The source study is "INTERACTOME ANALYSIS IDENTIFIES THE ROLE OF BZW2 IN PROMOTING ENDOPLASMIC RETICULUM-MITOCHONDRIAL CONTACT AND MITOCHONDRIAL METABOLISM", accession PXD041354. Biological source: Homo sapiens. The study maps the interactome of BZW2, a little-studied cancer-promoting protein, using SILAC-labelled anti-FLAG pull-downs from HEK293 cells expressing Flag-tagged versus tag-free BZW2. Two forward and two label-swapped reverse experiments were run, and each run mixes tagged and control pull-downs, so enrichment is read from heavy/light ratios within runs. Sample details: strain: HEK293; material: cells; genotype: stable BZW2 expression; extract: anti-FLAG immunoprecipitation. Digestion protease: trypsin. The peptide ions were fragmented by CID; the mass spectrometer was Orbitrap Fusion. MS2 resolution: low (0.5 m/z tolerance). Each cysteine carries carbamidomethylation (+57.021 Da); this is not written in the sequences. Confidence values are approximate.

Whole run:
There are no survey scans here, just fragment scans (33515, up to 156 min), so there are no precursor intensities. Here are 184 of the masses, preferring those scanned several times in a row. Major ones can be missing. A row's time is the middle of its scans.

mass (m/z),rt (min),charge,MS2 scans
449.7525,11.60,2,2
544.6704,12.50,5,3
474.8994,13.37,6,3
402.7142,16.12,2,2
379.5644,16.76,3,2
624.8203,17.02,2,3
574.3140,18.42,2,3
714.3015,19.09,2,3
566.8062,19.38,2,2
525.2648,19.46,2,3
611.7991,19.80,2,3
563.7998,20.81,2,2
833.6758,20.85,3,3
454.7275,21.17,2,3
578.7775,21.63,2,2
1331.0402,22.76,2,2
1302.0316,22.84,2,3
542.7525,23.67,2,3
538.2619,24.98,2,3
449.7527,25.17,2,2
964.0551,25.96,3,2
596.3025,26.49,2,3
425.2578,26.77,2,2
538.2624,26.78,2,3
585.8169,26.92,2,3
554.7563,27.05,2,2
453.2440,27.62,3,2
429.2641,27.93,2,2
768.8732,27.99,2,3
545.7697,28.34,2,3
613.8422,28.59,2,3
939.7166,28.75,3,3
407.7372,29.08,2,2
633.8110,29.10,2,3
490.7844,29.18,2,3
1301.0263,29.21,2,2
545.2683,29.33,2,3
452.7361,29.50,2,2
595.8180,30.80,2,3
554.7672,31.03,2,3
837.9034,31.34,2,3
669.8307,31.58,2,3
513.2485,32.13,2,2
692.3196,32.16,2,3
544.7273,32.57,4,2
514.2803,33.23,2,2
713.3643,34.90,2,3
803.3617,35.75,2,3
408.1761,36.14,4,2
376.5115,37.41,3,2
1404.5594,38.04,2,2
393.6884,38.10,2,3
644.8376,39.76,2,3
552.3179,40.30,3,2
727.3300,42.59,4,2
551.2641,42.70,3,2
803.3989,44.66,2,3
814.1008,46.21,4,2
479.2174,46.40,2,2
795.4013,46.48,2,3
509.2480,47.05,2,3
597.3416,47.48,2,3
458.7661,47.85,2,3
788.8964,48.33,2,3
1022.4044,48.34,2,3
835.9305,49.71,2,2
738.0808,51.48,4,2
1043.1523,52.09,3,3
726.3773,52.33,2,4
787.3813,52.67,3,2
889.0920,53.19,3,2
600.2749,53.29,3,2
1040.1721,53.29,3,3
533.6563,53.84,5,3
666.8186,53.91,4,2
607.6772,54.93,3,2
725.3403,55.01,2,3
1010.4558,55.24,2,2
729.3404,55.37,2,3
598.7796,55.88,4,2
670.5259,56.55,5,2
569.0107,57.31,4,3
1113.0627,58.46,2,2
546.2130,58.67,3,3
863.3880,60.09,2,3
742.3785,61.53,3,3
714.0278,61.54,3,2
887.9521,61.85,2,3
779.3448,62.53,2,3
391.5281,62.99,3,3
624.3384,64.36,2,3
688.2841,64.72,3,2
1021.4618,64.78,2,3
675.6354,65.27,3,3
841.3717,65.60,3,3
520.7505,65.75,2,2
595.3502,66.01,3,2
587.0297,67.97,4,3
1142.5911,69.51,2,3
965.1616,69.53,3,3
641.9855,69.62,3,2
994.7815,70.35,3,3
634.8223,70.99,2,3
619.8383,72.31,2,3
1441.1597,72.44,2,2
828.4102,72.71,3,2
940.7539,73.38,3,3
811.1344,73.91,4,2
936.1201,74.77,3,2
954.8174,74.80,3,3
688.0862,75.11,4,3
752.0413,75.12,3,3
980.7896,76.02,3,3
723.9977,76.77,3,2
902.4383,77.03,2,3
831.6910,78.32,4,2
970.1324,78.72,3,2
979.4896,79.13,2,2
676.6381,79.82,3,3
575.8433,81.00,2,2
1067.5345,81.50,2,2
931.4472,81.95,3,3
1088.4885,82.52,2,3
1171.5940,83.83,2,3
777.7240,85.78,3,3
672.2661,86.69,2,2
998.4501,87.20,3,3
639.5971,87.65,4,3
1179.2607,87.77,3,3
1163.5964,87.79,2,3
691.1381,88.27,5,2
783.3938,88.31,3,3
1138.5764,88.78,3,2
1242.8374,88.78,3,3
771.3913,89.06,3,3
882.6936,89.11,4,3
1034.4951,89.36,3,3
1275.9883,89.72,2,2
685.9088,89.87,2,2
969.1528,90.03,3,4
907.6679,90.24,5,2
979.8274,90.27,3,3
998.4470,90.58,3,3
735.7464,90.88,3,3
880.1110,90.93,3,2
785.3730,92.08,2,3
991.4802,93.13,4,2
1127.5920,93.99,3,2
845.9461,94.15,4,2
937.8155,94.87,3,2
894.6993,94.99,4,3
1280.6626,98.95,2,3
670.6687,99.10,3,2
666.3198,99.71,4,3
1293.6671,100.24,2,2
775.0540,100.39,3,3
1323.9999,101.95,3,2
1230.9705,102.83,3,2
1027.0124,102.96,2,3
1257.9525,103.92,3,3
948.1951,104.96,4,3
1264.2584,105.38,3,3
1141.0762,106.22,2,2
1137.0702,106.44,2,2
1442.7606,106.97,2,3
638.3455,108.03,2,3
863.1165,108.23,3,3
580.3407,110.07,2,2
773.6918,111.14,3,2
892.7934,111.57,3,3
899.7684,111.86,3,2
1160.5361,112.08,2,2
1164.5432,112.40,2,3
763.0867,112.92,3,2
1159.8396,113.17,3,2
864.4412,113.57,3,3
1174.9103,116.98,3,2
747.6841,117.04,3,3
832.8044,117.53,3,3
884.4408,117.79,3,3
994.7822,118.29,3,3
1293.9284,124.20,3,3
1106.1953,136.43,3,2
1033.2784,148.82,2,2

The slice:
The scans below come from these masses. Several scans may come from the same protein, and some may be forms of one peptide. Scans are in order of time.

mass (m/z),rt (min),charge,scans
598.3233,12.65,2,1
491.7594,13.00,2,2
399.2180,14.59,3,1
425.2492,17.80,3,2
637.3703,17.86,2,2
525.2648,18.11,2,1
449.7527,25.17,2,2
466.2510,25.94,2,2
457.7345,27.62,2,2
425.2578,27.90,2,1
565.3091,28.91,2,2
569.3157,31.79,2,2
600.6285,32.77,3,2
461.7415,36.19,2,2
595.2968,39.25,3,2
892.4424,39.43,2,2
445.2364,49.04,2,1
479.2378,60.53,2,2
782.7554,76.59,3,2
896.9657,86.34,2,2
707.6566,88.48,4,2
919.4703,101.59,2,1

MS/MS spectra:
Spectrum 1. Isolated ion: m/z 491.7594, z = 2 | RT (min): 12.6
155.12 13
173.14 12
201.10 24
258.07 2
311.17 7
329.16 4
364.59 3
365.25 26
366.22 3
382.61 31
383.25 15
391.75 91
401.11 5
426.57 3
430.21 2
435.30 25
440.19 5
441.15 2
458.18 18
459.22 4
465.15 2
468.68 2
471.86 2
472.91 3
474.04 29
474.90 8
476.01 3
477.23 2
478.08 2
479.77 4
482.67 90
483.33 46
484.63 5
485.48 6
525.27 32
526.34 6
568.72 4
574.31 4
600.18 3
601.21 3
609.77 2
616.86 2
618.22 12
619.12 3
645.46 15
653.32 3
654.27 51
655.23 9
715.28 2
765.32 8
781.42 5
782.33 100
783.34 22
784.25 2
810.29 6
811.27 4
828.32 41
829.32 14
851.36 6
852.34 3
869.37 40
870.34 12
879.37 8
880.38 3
Candidates:
  LSQECPIK[Label:13C(6)15N(2)] (confident, 99%)
Protein: eIF5-mimic protein 1 (BZW2, Q9Y6E2)
Assignments: 155.12 y1, 365.25 y3, 525.27 y4, 654.27 y5, 782.33 y6, 391.75 y6++, 869.37 y7, 435.30 y7++, 201.10 b2, 329.16 b3, 458.18 b4, 618.22 b5, 715.28 b6, 828.32 b7, 765.32 y6-NH3, 851.36 y7-H2O, 311.17 b3-H2O, 440.19 b4-H2O, 600.18 b5-H2O, 601.21 b5-NH3, 810.29 b7-H2O, 173.14 a2, 430.21 a4, 482.67 precursor-H2O++, 366.22 y3 iso1, 459.22 b4 iso1, 526.34 y4 iso1, 619.12 b5 iso1, 655.23 y5 iso1, 783.34 y6 iso1, 829.32 b7 iso1, 870.34 y7 iso1

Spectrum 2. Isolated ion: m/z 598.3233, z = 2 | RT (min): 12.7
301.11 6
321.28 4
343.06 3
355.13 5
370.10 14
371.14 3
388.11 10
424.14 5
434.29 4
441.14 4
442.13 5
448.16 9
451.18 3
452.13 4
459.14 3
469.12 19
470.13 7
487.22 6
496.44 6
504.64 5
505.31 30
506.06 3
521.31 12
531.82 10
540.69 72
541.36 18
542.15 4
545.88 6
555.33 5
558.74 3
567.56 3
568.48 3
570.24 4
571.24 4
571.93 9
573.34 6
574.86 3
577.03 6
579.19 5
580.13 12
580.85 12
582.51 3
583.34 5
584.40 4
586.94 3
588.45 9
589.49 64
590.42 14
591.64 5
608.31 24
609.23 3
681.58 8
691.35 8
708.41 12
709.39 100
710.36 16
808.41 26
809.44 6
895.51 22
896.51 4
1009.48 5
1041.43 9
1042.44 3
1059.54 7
Candidates:
  DANSVTSSLR[Label:13C(6)15N(4)]K[Label:13C(6)15N(2)] (confident, 99%)
Protein: eIF5-mimic protein 1 (BZW2, Q9Y6E2)
Assignments: 321.28 y2, 434.29 y3, 521.31 y4, 608.31 y5, 709.39 y6, 808.41 y7, 895.51 y8, 448.16 y8++, 1009.48 y9, 505.31 y9++, 540.69 y10++, 301.11 b3, 388.11 b4, 487.22 b5, 1041.43 b10, 691.35 y6-H2O, 531.82 y10-H2O++, 370.10 b4-H2O, 469.12 b5-H2O, 570.24 b6-H2O, 459.14 a5, 589.49 precursor-H2O++, 609.23 y5 iso1, 710.36 y6 iso1, 809.44 y7 iso1, 896.51 y8 iso1, 1042.44 b10 iso1

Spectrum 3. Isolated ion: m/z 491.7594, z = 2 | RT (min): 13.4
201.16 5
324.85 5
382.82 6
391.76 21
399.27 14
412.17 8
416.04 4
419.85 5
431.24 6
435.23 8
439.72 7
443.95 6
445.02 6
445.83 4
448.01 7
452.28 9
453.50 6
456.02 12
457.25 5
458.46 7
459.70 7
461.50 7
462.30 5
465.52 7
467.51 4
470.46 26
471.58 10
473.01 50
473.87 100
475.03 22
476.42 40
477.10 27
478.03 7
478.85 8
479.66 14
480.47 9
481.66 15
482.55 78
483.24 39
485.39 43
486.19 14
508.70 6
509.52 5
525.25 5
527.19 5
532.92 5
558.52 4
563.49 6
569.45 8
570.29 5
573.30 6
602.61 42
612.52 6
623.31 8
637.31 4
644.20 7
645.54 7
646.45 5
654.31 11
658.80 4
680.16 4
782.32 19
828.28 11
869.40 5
Same precursor as scan 1. Recurring here: scan 1's b2, b7, y4, y5, y6, y6++, y7 and y7++.
Candidates:
  LSQECPIK[Label:13C(6)15N(2)] (confident, 98%)
Protein: eIF5-mimic protein 1 (BZW2, Q9Y6E2)
Assignments: 525.25 y4, 654.31 y5, 782.32 y6, 391.76 y6++, 869.40 y7, 435.23 y7++, 201.16 b2, 828.28 b7, 637.31 y5-NH3, 482.55 precursor-H2O++

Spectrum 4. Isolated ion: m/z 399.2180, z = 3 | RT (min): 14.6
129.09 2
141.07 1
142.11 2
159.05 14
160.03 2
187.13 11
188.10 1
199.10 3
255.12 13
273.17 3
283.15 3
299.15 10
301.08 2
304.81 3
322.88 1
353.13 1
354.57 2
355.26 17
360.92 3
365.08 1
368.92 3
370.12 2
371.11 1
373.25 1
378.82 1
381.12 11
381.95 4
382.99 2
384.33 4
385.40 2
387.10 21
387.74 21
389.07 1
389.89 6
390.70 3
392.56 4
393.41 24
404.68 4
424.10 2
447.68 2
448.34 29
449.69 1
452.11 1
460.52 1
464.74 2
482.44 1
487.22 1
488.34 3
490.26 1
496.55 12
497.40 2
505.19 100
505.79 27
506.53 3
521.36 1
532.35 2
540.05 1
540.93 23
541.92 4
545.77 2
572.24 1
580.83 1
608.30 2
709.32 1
Same neutral mass as scan 2, in a different charge state, but 2 min later. The peaks in common include that scan's b3, y5, y8++, y9++ and y10++.
Candidates:
  DANSVTSSLR[Label:13C(6)15N(4)]K[Label:13C(6)15N(2)] (confident, 99%)
Protein: eIF5-mimic protein 1 (BZW2, Q9Y6E2)
Assignments: 608.30 y5, 304.81 y5++, 355.26 y6++, 404.68 y7++, 448.34 y8++, 299.15 y8+++, 505.19 y9++, 540.93 y10++, 187.13 b2, 301.08 b3, 496.55 y9-H2O++, 283.15 b3-H2O, 159.05 a2, 273.17 a3, 393.41 precursor-H2O+++

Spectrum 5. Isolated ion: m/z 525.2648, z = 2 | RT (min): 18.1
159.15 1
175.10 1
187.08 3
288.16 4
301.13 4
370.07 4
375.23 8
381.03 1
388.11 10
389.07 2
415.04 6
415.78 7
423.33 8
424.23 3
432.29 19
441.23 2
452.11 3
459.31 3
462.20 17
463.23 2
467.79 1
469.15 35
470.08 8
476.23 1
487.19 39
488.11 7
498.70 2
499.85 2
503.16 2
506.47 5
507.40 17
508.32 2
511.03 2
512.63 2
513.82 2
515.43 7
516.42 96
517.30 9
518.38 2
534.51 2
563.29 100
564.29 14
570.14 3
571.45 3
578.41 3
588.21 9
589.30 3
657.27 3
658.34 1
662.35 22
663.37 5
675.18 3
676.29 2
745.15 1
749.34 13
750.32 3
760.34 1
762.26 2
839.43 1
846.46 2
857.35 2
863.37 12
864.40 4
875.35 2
Against scan 2, the neutral mass is about 146.12 Da lighter. The peaks in common include scan 2's b3, b4 and b5. Moved by the same mass: scan 2's y2 to 175.10 (y1 here), y3 to 288.16 (y2 here), y4 to 375.23 (y3 here), y5 to 462.20 (y4 here), y6 to 563.29 (y5 here).
Candidates:
  DANSVTSSLR (confident, 99%)
Protein: eIF5-mimic protein 1 (BZW2, Q9Y6E2)
Assignments: 175.10 y1, 288.16 y2, 375.23 y3, 462.20 y4, 563.29 y5, 662.35 y6, 749.34 y7, 863.37 y8, 432.29 y8++, 187.08 b2, 301.13 b3, 388.11 b4, 487.19 b5, 588.21 b6, 675.18 b7, 762.26 b8, 875.35 b9, 846.46 y8-NH3, 370.07 b4-H2O, 469.15 b5-H2O, 570.14 b6-H2O, 657.27 b7-H2O, 857.35 b9-H2O, 516.42 precursor-H2O++, 389.07 b4 iso1, 463.23 y4 iso1, 470.08 b5-H2O iso1, 488.11 b5 iso1, 564.29 y5 iso1, 589.30 b6 iso1, 658.34 b7-H2O iso1, 663.37 y6 iso1, 750.32 y7 iso1, 864.40 y8 iso1

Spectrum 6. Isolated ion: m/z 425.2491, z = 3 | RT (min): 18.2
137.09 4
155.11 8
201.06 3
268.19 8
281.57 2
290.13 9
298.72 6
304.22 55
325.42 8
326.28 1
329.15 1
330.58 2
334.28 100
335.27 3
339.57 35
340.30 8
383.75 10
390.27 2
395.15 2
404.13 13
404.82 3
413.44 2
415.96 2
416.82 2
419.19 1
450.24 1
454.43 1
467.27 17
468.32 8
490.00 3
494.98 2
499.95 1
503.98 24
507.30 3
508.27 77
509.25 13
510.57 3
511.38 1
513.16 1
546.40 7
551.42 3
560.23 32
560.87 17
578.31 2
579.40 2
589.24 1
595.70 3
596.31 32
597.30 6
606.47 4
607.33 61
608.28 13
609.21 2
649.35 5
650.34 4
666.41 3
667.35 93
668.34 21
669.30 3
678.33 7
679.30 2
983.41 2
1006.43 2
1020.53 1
Candidates:
  K[Label:13C(6)15N(2)]EELVAEQALK[Label:13C(6)15N(2)] (probable, 90%)
  K[Label:13C(6)15N(2)]EELVAEQAIK[Label:13C(6)15N(2)] (unlikely, 10%)
I/L variants: identical fragment masses.
Protein: eIF5-mimic protein 1 (BZW2, Q9Y6E2) (or a close relative)
Assignments (best match): 155.11 y1, 268.19 y2, 467.27 y4, 596.31 y5, 298.72 y5++, 667.35 y6, 334.28 y6++, 383.75 y7++, 395.15 b3, 508.27 b4, 607.33 b5, 304.22 b5++, 678.33 b6, 339.57 b6++, 404.13 b7++, 1006.43 b9, 503.98 b9++, 560.23 b10++, 137.09 y1-H2O, 578.31 y5-H2O, 649.35 y6-H2O, 551.42 b10-H2O++, 290.13 y5-NH3++ or y5-H2O++, 509.25 b4 iso1, 597.30 y5 iso1, 608.28 b5 iso1, 668.34 y6 iso1, 679.30 b6 iso1

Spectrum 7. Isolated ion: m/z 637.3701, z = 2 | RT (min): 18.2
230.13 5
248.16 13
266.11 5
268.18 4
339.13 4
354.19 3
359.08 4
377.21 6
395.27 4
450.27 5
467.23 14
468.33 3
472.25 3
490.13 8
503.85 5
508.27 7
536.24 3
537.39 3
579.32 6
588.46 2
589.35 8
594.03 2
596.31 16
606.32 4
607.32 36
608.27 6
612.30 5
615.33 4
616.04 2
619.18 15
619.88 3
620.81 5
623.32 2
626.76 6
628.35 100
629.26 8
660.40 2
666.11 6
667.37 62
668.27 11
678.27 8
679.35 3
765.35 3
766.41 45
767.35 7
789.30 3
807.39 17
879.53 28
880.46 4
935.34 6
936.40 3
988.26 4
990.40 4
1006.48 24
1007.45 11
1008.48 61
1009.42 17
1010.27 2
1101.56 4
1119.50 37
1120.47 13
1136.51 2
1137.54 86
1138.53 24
Same neutral mass as scan 6, at another charge and at about the same time. Recurring here: that scan's b4, b5, b6, b9, y2, y4, y5 and y6.
Candidates:
  K[Label:13C(6)15N(2)]EELVAEQALK[Label:13C(6)15N(2)] (probable, 90%)
  K[Label:13C(6)15N(2)]EELVAEQAIK[Label:13C(6)15N(2)] (unlikely, 10%)
I/L variants: identical fragment masses.
Protein: eIF5-mimic protein 1 (BZW2, Q9Y6E2) (or a close relative)
Assignments (best match): 268.18 y2, 339.13 y3, 467.23 y4, 596.31 y5, 667.37 y6, 766.41 y7, 879.53 y8, 1008.48 y9, 1137.54 y10, 266.11 b2, 508.27 b4, 607.32 b5, 678.27 b6, 807.39 b7, 1006.48 b9, 1119.50 b10, 450.27 y4-NH3, 248.16 b2-H2O, 377.21 b3-H2O, 490.13 b4-H2O, 589.35 b5-H2O, 660.40 b6-H2O, 789.30 b7-H2O, 1101.56 b10-H2O, 628.35 precursor-H2O++, 468.33 y4 iso1, 608.27 b5 iso1, 668.27 y6 iso1, 679.35 b6 iso1, 767.35 y7 iso1, 880.46 y8 iso1, 1007.45 b9 iso1, 1009.42 y9 iso1, 1120.47 b10 iso1, 1138.53 y10 iso1

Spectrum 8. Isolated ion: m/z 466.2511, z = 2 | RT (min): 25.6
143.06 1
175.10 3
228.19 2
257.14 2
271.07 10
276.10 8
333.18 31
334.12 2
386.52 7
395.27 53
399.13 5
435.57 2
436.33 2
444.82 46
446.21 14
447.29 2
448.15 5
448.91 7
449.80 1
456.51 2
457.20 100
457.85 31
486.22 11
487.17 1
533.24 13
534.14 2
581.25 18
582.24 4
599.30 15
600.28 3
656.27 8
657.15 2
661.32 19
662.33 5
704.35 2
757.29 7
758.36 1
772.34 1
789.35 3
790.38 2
Candidates:
  [Carbamyl]-VQQSLGTR (probable, 90%)
Protein: eIF5-mimic protein 1 (BZW2, Q9Y6E2)
Assignments: 175.10 y1, 276.10 y2, 333.18 y3, 446.21 y4, 533.24 y5, 661.32 y6, 789.35 y7, 395.27 y7++, 143.06 b1, 271.07 b2, 399.13 b3, 486.22 b4, 599.30 b5, 656.27 b6, 757.29 b7, 581.25 b5-H2O, 457.20 precursor-H2O++, 447.29 y4 iso1, 487.17 b4 iso1, 534.14 y5 iso1, 600.28 b5 iso1, 657.15 b6 iso1, 662.33 y6 iso1, 758.36 b7 iso1, 790.38 y7 iso1

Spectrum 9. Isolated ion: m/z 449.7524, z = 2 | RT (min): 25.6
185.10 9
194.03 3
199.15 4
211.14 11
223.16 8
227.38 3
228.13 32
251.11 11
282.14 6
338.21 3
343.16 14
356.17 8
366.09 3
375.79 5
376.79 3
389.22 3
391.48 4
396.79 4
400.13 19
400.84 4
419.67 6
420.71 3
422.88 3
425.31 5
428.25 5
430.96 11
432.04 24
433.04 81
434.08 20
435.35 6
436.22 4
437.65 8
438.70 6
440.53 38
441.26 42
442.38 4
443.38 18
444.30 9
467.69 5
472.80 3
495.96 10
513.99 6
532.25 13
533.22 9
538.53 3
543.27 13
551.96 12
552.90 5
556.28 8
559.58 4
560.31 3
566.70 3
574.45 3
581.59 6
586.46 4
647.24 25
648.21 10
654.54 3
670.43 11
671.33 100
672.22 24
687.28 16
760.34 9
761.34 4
Candidates:
  VQQSLGTR[Label:13C(6)15N(4)] (confident, 99%)
Protein: eIF5-mimic protein 1 (BZW2, Q9Y6E2)
Assignments: 185.10 y1, 343.16 y3, 543.27 y5, 671.33 y6, 400.13 y7++, 228.13 b2, 356.17 b3, 556.28 b5, 211.14 b2-NH3, 338.21 b3-H2O, 440.53 precursor-H2O++, 672.22 y6 iso1

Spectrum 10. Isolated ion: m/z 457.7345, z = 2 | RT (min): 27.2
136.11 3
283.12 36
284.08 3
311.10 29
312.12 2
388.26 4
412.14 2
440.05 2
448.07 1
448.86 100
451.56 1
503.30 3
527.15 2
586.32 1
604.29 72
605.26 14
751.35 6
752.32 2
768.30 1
Candidates:
  YFTDAGLK (confident, 99%)
Protein: eIF5-mimic protein 1 (BZW2, Q9Y6E2)
Assignments: 388.26 y4, 503.30 y5, 604.29 y6, 751.35 y7, 311.10 b2, 412.14 b3, 527.15 b4, 768.30 b7, 586.32 y6-H2O, 283.12 a2, 448.86 precursor-H2O++, 605.26 y6 iso1, 752.32 y7 iso1

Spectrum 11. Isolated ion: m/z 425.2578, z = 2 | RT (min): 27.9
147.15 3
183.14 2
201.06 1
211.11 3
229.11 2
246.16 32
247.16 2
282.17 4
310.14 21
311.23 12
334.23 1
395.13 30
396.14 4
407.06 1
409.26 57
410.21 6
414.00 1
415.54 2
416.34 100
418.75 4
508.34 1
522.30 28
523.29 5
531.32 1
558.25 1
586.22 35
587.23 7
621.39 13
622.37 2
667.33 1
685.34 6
Candidates:
  EVVLYVK (confident, 99%)
Protein: eIF5-mimic protein 1 (BZW2, Q9Y6E2)
Assignments: 147.15 y1, 246.16 y2, 409.26 y3, 522.30 y4, 621.39 y5, 211.11 b2-H2O, 310.14 b3-H2O, 685.34 b6-H2O, 416.34 precursor-H2O++, 410.21 y3 iso1, 523.29 y4 iso1, 622.37 y5 iso1

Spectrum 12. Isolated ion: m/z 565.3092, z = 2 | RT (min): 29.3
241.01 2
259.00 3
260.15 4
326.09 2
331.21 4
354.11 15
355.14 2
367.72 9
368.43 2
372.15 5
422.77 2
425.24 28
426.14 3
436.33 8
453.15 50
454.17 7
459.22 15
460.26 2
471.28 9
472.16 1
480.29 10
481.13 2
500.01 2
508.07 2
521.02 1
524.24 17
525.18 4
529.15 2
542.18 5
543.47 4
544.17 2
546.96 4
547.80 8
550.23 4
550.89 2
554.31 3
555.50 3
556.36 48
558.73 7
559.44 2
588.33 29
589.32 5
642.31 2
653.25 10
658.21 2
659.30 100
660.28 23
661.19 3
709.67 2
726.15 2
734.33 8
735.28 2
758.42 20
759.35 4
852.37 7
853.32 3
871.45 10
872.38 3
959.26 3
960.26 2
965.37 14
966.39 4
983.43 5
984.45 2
Candidates:
  EELVAEQALK (probable, 85%)
  EELVAEQAIK (unlikely, 10%)
I/L variants: identical fragment masses.
Protein: eIF5-mimic protein 1 (BZW2, Q9Y6E2) (or a close relative)
Assignments (best match): 260.15 y2, 331.21 y3, 459.22 y4, 588.33 y5, 659.30 y6, 758.42 y7, 871.45 y8, 436.33 y8++, 259.00 b2, 372.15 b3, 471.28 b4, 542.18 b5, 983.43 b9, 354.11 b3-H2O, 453.15 b4-H2O, 524.24 b5-H2O, 653.25 b6-H2O, 852.37 b8-H2O, 965.37 b9-H2O, 556.36 precursor-H2O++, 355.14 b3-H2O iso1, 460.26 y4 iso1, 472.16 b4 iso1, 525.18 b5-H2O iso1, 589.32 y5 iso1, 660.28 y6 iso1, 759.35 y7 iso1, 872.38 y8 iso1, 984.45 b9 iso1

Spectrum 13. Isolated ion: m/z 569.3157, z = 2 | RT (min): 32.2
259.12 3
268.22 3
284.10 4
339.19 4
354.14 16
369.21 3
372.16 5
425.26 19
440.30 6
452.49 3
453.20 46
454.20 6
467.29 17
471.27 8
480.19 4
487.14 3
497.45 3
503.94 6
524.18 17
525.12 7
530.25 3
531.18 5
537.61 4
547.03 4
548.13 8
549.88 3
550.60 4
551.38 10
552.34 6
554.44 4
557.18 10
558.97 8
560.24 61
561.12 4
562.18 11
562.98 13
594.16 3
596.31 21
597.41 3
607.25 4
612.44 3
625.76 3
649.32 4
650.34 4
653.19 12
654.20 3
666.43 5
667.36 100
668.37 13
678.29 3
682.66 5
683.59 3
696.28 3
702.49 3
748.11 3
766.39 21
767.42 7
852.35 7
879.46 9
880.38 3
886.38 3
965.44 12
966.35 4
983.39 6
Against scan 12, this peptide measures about 8.01 Da heavier. Shared peaks include that scan's b2, b3, b4 and b9. Shifted by that mass: that scan's y2 to 268.22, y3 to 339.19, y4 to 467.29, y5 to 596.31, y6 to 667.36.
Candidates:
  EELVAEQALK[Label:13C(6)15N(2)] (probable, 90%)
  EELVAEQAIK[Label:13C(6)15N(2)] (unlikely, 10%)
I/L variants: identical fragment masses.
Protein: eIF5-mimic protein 1 (BZW2, Q9Y6E2) (or a close relative)
Assignments (best match): 268.22 y2, 339.19 y3, 467.29 y4, 596.31 y5, 667.36 y6, 766.39 y7, 879.46 y8, 259.12 b2, 372.16 b3, 471.27 b4, 983.39 b9, 649.32 y6-H2O, 650.34 y6-NH3, 354.14 b3-H2O, 453.20 b4-H2O, 524.18 b5-H2O, 653.19 b6-H2O, 852.35 b8-H2O, 965.44 b9-H2O, 560.24 precursor-H2O++, 525.12 b5-H2O iso1, 597.41 y5 iso1, 654.20 b6-H2O iso1, 668.37 y6 iso1, 767.42 y7 iso1, 880.38 y8 iso1, 966.35 b9-H2O iso1

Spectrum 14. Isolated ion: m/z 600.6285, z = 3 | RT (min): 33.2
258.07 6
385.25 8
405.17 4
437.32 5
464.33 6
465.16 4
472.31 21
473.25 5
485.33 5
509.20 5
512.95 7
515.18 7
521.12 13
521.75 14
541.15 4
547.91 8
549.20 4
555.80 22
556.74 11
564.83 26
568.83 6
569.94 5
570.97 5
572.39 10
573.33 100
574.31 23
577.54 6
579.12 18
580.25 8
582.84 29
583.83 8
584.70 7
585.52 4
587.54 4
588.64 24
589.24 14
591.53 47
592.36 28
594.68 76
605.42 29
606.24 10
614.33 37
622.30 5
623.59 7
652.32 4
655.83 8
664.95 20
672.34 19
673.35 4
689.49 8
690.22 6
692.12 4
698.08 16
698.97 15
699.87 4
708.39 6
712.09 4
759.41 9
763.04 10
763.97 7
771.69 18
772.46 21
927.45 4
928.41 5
Candidates:
  AWM[Oxidation]AEK[Label:13C(6)15N(2)]DANSVTSSLR[Label:13C(6)15N(4)] (confident, 99%)
Protein: eIF5-mimic protein 1 (BZW2, Q9Y6E2)
Assignments: 385.25 y3, 472.31 y4, 573.33 y5, 672.34 y6, 759.41 y7, 437.32 y8++, 258.07 b2, 405.17 b3, 927.45 b8, 564.83 b10++, 614.33 b11++, 664.95 b12++, 708.39 b13++, 689.49 y13-H2O++, 763.04 y14-H2O++, 555.80 b10-H2O++, 655.83 b12-H2O++, 605.42 b5 or b11-H2O++, 594.68 precursor-H2O+++, 473.25 y4 iso1, 574.31 y5 iso1, 673.35 y6 iso1

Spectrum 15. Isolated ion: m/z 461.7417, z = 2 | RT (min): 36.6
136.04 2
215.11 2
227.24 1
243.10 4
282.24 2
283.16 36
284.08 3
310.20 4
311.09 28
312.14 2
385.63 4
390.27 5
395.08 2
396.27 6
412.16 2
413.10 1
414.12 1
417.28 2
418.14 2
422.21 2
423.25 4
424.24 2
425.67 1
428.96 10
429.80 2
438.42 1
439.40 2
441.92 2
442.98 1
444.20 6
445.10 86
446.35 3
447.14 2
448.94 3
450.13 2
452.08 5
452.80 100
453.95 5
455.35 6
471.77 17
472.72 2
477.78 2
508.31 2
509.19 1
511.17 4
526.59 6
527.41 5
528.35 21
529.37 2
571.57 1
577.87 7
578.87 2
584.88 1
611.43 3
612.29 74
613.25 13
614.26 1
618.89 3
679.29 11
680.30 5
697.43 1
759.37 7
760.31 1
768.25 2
Relative to scan 10, the neutral mass is about 8.01 Da heavier. Recurring here: scan 10's b2. Moved by the same mass: that scan's y4 to 396.27, y5 to 511.17, y6 to 612.29, y7 to 759.37.
Candidates:
  YFTDAGLK[Label:13C(6)15N(2)] (confident, 98%)
Protein: eIF5-mimic protein 1 (BZW2, Q9Y6E2)
Assignments: 396.27 y4, 511.17 y5, 612.29 y6, 759.37 y7, 311.09 b2, 283.16 a2, 452.80 precursor-H2O++, 613.25 y6 iso1, 760.31 y7 iso1

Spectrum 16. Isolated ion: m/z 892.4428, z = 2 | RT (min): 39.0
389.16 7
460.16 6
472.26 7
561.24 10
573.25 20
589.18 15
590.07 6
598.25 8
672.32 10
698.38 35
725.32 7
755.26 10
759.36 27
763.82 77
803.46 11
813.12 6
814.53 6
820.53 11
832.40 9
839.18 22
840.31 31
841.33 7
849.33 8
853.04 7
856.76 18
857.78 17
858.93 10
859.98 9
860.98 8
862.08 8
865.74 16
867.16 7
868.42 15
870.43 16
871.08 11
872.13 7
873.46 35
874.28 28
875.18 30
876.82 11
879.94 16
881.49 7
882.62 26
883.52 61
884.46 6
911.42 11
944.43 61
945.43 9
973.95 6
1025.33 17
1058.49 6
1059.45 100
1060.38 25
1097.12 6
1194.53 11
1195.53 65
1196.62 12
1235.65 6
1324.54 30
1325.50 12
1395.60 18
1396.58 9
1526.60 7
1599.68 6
Compared with scan 14, this peptide measures about 15.99 Da lighter. Recurring here: scan 14's y4, y5, y6 and y7. Moved by the same mass: that scan's b3 to 389.16, b8 to 911.42.
Candidates:
  AWMAEK[Label:13C(6)15N(2)]DANSVTSSLR[Label:13C(6)15N(4)] (confident, 99%)
Protein: eIF5-mimic protein 1 (BZW2, Q9Y6E2)
Assignments: 472.26 y4, 573.25 y5, 672.32 y6, 759.36 y7, 873.46 y8, 944.43 y9, 1059.45 y10, 1195.53 y11, 598.25 y11++, 1324.54 y12, 1395.60 y13, 698.38 y13++, 1526.60 y14, 763.82 y14++, 389.16 b3, 460.16 b4, 589.18 b5, 725.32 b6, 840.31 b7, 911.42 b8, 1025.33 b9, 1599.68 b15, 1194.53 b11-NH3, 561.24 a5, 883.52 precursor-H2O++, 590.07 b5 iso1, 841.33 b7 iso1, 945.43 y9 iso1, 1060.38 y10 iso1, 1196.62 y11 iso1, 1325.50 y12 iso1, 1396.58 y13 iso1

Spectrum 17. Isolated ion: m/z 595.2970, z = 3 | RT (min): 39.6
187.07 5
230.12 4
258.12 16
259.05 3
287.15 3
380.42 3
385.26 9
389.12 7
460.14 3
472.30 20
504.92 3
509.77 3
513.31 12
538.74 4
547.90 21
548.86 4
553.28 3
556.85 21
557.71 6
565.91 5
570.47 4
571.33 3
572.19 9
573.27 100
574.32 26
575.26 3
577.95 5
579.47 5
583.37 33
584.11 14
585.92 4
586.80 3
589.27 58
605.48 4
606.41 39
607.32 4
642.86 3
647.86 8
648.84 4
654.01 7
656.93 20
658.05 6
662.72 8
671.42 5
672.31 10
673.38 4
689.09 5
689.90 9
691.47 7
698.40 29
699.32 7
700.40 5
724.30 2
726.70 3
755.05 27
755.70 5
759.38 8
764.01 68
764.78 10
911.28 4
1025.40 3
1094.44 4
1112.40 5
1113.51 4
Same neutral mass as scan 16, at another charge. The peaks in common include scan 16's b5, b9, y4, y5, y6, y7, y13++ and y14++.
Candidates:
  AWMAEK[Label:13C(6)15N(2)]DANSVTSSLR[Label:13C(6)15N(4)] (confident, 99%)
Protein: eIF5-mimic protein 1 (BZW2, Q9Y6E2)
Assignments: 385.26 y3, 472.30 y4, 573.27 y5, 287.15 y5++, 672.31 y6, 759.38 y7, 698.40 y13++, 764.01 y14++, 258.12 b2, 389.12 b3, 460.14 b4, 589.27 b5, 1025.40 b9, 513.31 b9++, 1112.40 b10, 556.85 b10++, 606.41 b11++, 656.93 b12++, 755.05 y14-H2O++, 1094.44 b10-H2O, 547.90 b10-H2O++, 230.12 a2, 574.32 y5 iso1, 673.38 y6 iso1, 1113.51 b10 iso1

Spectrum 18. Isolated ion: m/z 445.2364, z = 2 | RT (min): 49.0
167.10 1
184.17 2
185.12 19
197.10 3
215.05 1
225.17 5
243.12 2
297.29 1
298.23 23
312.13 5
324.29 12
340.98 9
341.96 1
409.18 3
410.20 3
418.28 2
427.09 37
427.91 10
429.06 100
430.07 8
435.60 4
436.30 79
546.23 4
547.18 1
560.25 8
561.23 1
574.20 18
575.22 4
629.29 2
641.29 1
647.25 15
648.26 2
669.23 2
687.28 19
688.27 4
Candidates:
  ELSDFLR[Label:13C(6)15N(4)] (confident, 99%)
Protein: eIF5-mimic protein 1 (BZW2, Q9Y6E2) (or a close relative)
Assignments: 185.12 y1, 298.23 y2, 560.25 y4, 647.25 y5, 324.29 y5++, 243.12 b2, 629.29 y5-H2O, 225.17 b2-H2O, 312.13 b3-H2O, 427.09 b4-H2O, 574.20 b5-H2O, 687.28 b6-H2O, 436.30 precursor-H2O++, 427.91 b4-H2O iso1, 561.23 y4 iso1, 575.22 b5-H2O iso1, 648.26 y5 iso1, 688.27 b6-H2O iso1

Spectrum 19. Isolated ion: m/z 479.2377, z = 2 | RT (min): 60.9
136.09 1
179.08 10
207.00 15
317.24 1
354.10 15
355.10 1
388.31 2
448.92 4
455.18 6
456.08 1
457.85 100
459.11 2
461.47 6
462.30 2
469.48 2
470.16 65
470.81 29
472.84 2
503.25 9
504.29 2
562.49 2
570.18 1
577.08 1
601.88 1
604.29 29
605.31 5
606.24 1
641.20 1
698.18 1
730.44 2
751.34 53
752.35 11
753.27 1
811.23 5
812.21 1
Relative to scan 10, the neutral mass is about 43.01 Da heavier. Recurring here: scan 10's y4, y5, y6 and y7. Moved by the same mass: scan 10's b2 to 354.10, b3 to 455.18, b4 to 570.18, b7 to 811.23.
Candidates:
  [Carbamyl]-YFTDAGLK (probable, 85%)
  something else (unlikely, 15%)
Protein: eIF5-mimic protein 1 (BZW2, Q9Y6E2)
Assignments: 388.31 y4, 503.25 y5, 604.29 y6, 751.34 y7, 207.00 b1, 354.10 b2, 455.18 b3, 570.18 b4, 641.20 b5, 811.23 b7, 179.08 a1, 470.16 precursor-H2O++, 136.09 Y immonium, 355.10 b2 iso1, 456.08 b3 iso1, 504.29 y5 iso1, 605.31 y6 iso1, 752.35 y7 iso1, 812.21 b7 iso1

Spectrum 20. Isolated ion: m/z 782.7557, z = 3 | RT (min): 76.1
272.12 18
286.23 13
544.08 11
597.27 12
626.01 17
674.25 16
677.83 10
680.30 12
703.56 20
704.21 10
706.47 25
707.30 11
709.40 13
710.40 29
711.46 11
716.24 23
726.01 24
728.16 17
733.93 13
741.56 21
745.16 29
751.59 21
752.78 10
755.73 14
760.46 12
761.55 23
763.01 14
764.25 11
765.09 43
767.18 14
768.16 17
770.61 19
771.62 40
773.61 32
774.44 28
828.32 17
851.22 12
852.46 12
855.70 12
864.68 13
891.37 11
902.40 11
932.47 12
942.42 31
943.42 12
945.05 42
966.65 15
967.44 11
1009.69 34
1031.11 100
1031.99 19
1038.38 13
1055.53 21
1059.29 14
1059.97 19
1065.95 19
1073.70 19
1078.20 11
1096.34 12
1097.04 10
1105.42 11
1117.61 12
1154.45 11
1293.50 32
Candidates:
  LSQECPIK[Label:13C(6)15N(2)]EVVLYVK[Label:13C(6)15N(2)]EEMK[Label:13C(6)15N(2)] (confident, 99%)
Protein: eIF5-mimic protein 1 (BZW2, Q9Y6E2)
Assignments: 286.23 y2, 544.08 y4, 680.30 y5, 942.42 y7, 1055.53 y8, 1154.45 y9, 945.05 y15++, 1009.69 y16++, 1073.70 y17++, 716.24 y17+++, 828.32 b7, 597.27 b10++, 902.40 b15++, 966.65 b16++, 1031.11 b17++, 1097.04 b18++, 943.42 y7 iso1

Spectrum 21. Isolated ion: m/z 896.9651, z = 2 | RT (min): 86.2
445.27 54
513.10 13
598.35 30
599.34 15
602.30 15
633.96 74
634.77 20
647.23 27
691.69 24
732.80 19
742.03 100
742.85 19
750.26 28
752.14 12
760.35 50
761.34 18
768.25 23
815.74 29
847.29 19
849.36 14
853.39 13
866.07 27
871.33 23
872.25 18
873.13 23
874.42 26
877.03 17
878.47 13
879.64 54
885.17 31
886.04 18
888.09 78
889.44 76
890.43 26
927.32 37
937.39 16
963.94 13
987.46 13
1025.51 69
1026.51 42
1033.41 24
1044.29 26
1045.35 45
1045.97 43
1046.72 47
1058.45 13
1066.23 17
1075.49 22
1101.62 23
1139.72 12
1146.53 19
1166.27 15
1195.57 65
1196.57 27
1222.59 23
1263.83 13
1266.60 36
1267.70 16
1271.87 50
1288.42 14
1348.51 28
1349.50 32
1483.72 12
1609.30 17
Candidates:
  YFTDAGLK[Label:13C(6)15N(2)]ELSDFLR[Label:13C(6)15N(4)] (confident, 99%)
Protein: eIF5-mimic protein 1 (BZW2, Q9Y6E2)
Assignments: 647.23 y5, 760.35 y6, 889.44 y7, 1025.51 y8, 1195.57 y10, 1266.60 y11, 633.96 y11++, 742.03 y13++, 768.25 b7, 1033.41 b9, 1146.53 b10, 1348.51 b12, 750.26 b7-H2O, 445.27 y3 or y7++, 598.35 y10++ or b5, 888.09 precursor-H2O++, 761.34 y6 iso1, 890.43 y7 iso1, 1026.51 y8 iso1, 1196.57 y10 iso1, 1267.70 y11 iso1

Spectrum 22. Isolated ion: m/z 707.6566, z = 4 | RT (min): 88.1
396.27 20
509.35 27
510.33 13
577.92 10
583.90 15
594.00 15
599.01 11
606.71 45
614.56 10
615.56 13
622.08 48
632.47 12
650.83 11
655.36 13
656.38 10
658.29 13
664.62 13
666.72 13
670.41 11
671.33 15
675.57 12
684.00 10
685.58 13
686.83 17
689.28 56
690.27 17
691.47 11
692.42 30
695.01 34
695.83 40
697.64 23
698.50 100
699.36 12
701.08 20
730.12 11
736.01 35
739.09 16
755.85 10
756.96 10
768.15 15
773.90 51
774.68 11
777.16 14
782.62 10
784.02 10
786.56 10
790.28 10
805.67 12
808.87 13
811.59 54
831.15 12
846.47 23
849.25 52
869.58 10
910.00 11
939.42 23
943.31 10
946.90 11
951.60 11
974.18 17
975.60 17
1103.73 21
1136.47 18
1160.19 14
Candidates:
  HLK[Label:13C(6)15N(2)]QYAPLLAVFSSQGQSELILLQK[Label:13C(6)15N(2)] (confident, 99%)
Protein: eIF5-mimic protein 1 (BZW2, Q9Y6E2)
Assignments: 396.27 y3, 509.35 y4, 951.60 y8, 622.08 b11++, 695.83 b12++, 739.09 b13++, 782.62 b14++, 698.50 b19+++, 1103.73 b20++, 1160.19 b21++, 811.59 b22+++, 849.25 b23+++, 846.47 b7 or b15++, 510.33 y4 iso1

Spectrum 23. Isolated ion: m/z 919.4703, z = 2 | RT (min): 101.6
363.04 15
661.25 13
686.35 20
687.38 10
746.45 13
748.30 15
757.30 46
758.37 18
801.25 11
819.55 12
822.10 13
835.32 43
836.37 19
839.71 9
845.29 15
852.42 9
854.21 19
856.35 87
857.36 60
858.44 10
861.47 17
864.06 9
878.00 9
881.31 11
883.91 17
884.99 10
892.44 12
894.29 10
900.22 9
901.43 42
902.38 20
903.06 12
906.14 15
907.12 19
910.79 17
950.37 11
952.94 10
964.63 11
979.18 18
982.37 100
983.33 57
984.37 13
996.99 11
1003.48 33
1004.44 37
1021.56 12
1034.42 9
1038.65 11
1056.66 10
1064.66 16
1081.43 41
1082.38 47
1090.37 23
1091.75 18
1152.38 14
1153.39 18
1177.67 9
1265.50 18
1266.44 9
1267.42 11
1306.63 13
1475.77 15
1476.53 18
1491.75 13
Candidates:
  QYAPLLAVFSSQGQSEL (confident, 98%)
Protein: eIF5-mimic protein 1 (BZW2, Q9Y6E2)
Assignments: 661.25 y6, 748.30 y7, 835.32 y8, 982.37 y9, 1081.43 y10, 1152.38 y11, 1265.50 y12, 1475.77 y14, 363.04 b3, 686.35 b6, 757.30 b7, 856.35 b8, 1003.48 b9, 1090.37 b10, 1177.67 b11, 687.38 b6 iso1, 758.37 b7 iso1, 836.37 y8 iso1, 857.36 b8 iso1, 983.33 y9 iso1, 1266.44 y12 iso1

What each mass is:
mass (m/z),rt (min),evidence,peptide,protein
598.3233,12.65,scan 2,DANSVTSSLR[Label:13C(6)15N(4)]K[Label:13C(6)15N(2)],BZW2
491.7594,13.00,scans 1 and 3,LSQECPIK[Label:13C(6)15N(2)],BZW2
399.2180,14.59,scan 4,DANSVTSSLR[Label:13C(6)15N(4)]K[Label:13C(6)15N(2)],BZW2
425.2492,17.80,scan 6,K[Label:13C(6)15N(2)]EELVAEQALK[Label:13C(6)15N(2)],BZW2 (or a close relative)
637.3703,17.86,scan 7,K[Label:13C(6)15N(2)]EELVAEQALK[Label:13C(6)15N(2)],BZW2 (or a close relative)
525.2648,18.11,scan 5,DANSVTSSLR,BZW2
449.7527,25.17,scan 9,VQQSLGTR[Label:13C(6)15N(4)],BZW2
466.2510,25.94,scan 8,[Carbamyl]-VQQSLGTR,BZW2
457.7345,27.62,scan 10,YFTDAGLK,BZW2
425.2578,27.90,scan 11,EVVLYVK,BZW2
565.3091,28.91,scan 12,EELVAEQALK,BZW2 (or a close relative)
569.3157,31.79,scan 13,EELVAEQALK[Label:13C(6)15N(2)],BZW2 (or a close relative)
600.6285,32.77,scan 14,AWM[Oxidation]AEK[Label:13C(6)15N(2)]DANSVTSSLR[Label:13C(6)15N(4)],BZW2
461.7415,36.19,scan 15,YFTDAGLK[Label:13C(6)15N(2)],BZW2
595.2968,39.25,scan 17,AWMAEK[Label:13C(6)15N(2)]DANSVTSSLR[Label:13C(6)15N(4)],BZW2
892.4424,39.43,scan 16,AWMAEK[Label:13C(6)15N(2)]DANSVTSSLR[Label:13C(6)15N(4)],BZW2
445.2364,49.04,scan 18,ELSDFLR[Label:13C(6)15N(4)],BZW2 (or a close relative)
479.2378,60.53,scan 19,[Carbamyl]-YFTDAGLK,BZW2
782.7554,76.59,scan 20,LSQECPIK[Label:13C(6)15N(2)]EVVLYVK[Label:13C(6)15N(2)]EEMK[Label:13C(6)15N(2)],BZW2
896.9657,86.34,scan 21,YFTDAGLK[Label:13C(6)15N(2)]ELSDFLR[Label:13C(6)15N(4)],BZW2
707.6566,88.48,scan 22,HLK[Label:13C(6)15N(2)]QYAPLLAVFSSQGQSELILLQK[Label:13C(6)15N(2)],BZW2
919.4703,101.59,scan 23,QYAPLLAVFSSQGQSEL,BZW2

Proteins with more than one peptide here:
- Scans 1, 2, 3, 4, 5, 6, 7, 8, 9, 10, 11, 12, 13, 14, 15, 16, 17, 18, 19, 20, 21, 22 and 23: 14 peptides of eIF5-mimic protein 1 (BZW2, Q9Y6E2). These scans cover residues 193-209, 233-255, 266-284 and 310-345 of its 419 residues. 3 of the peptides could also come from a close relative.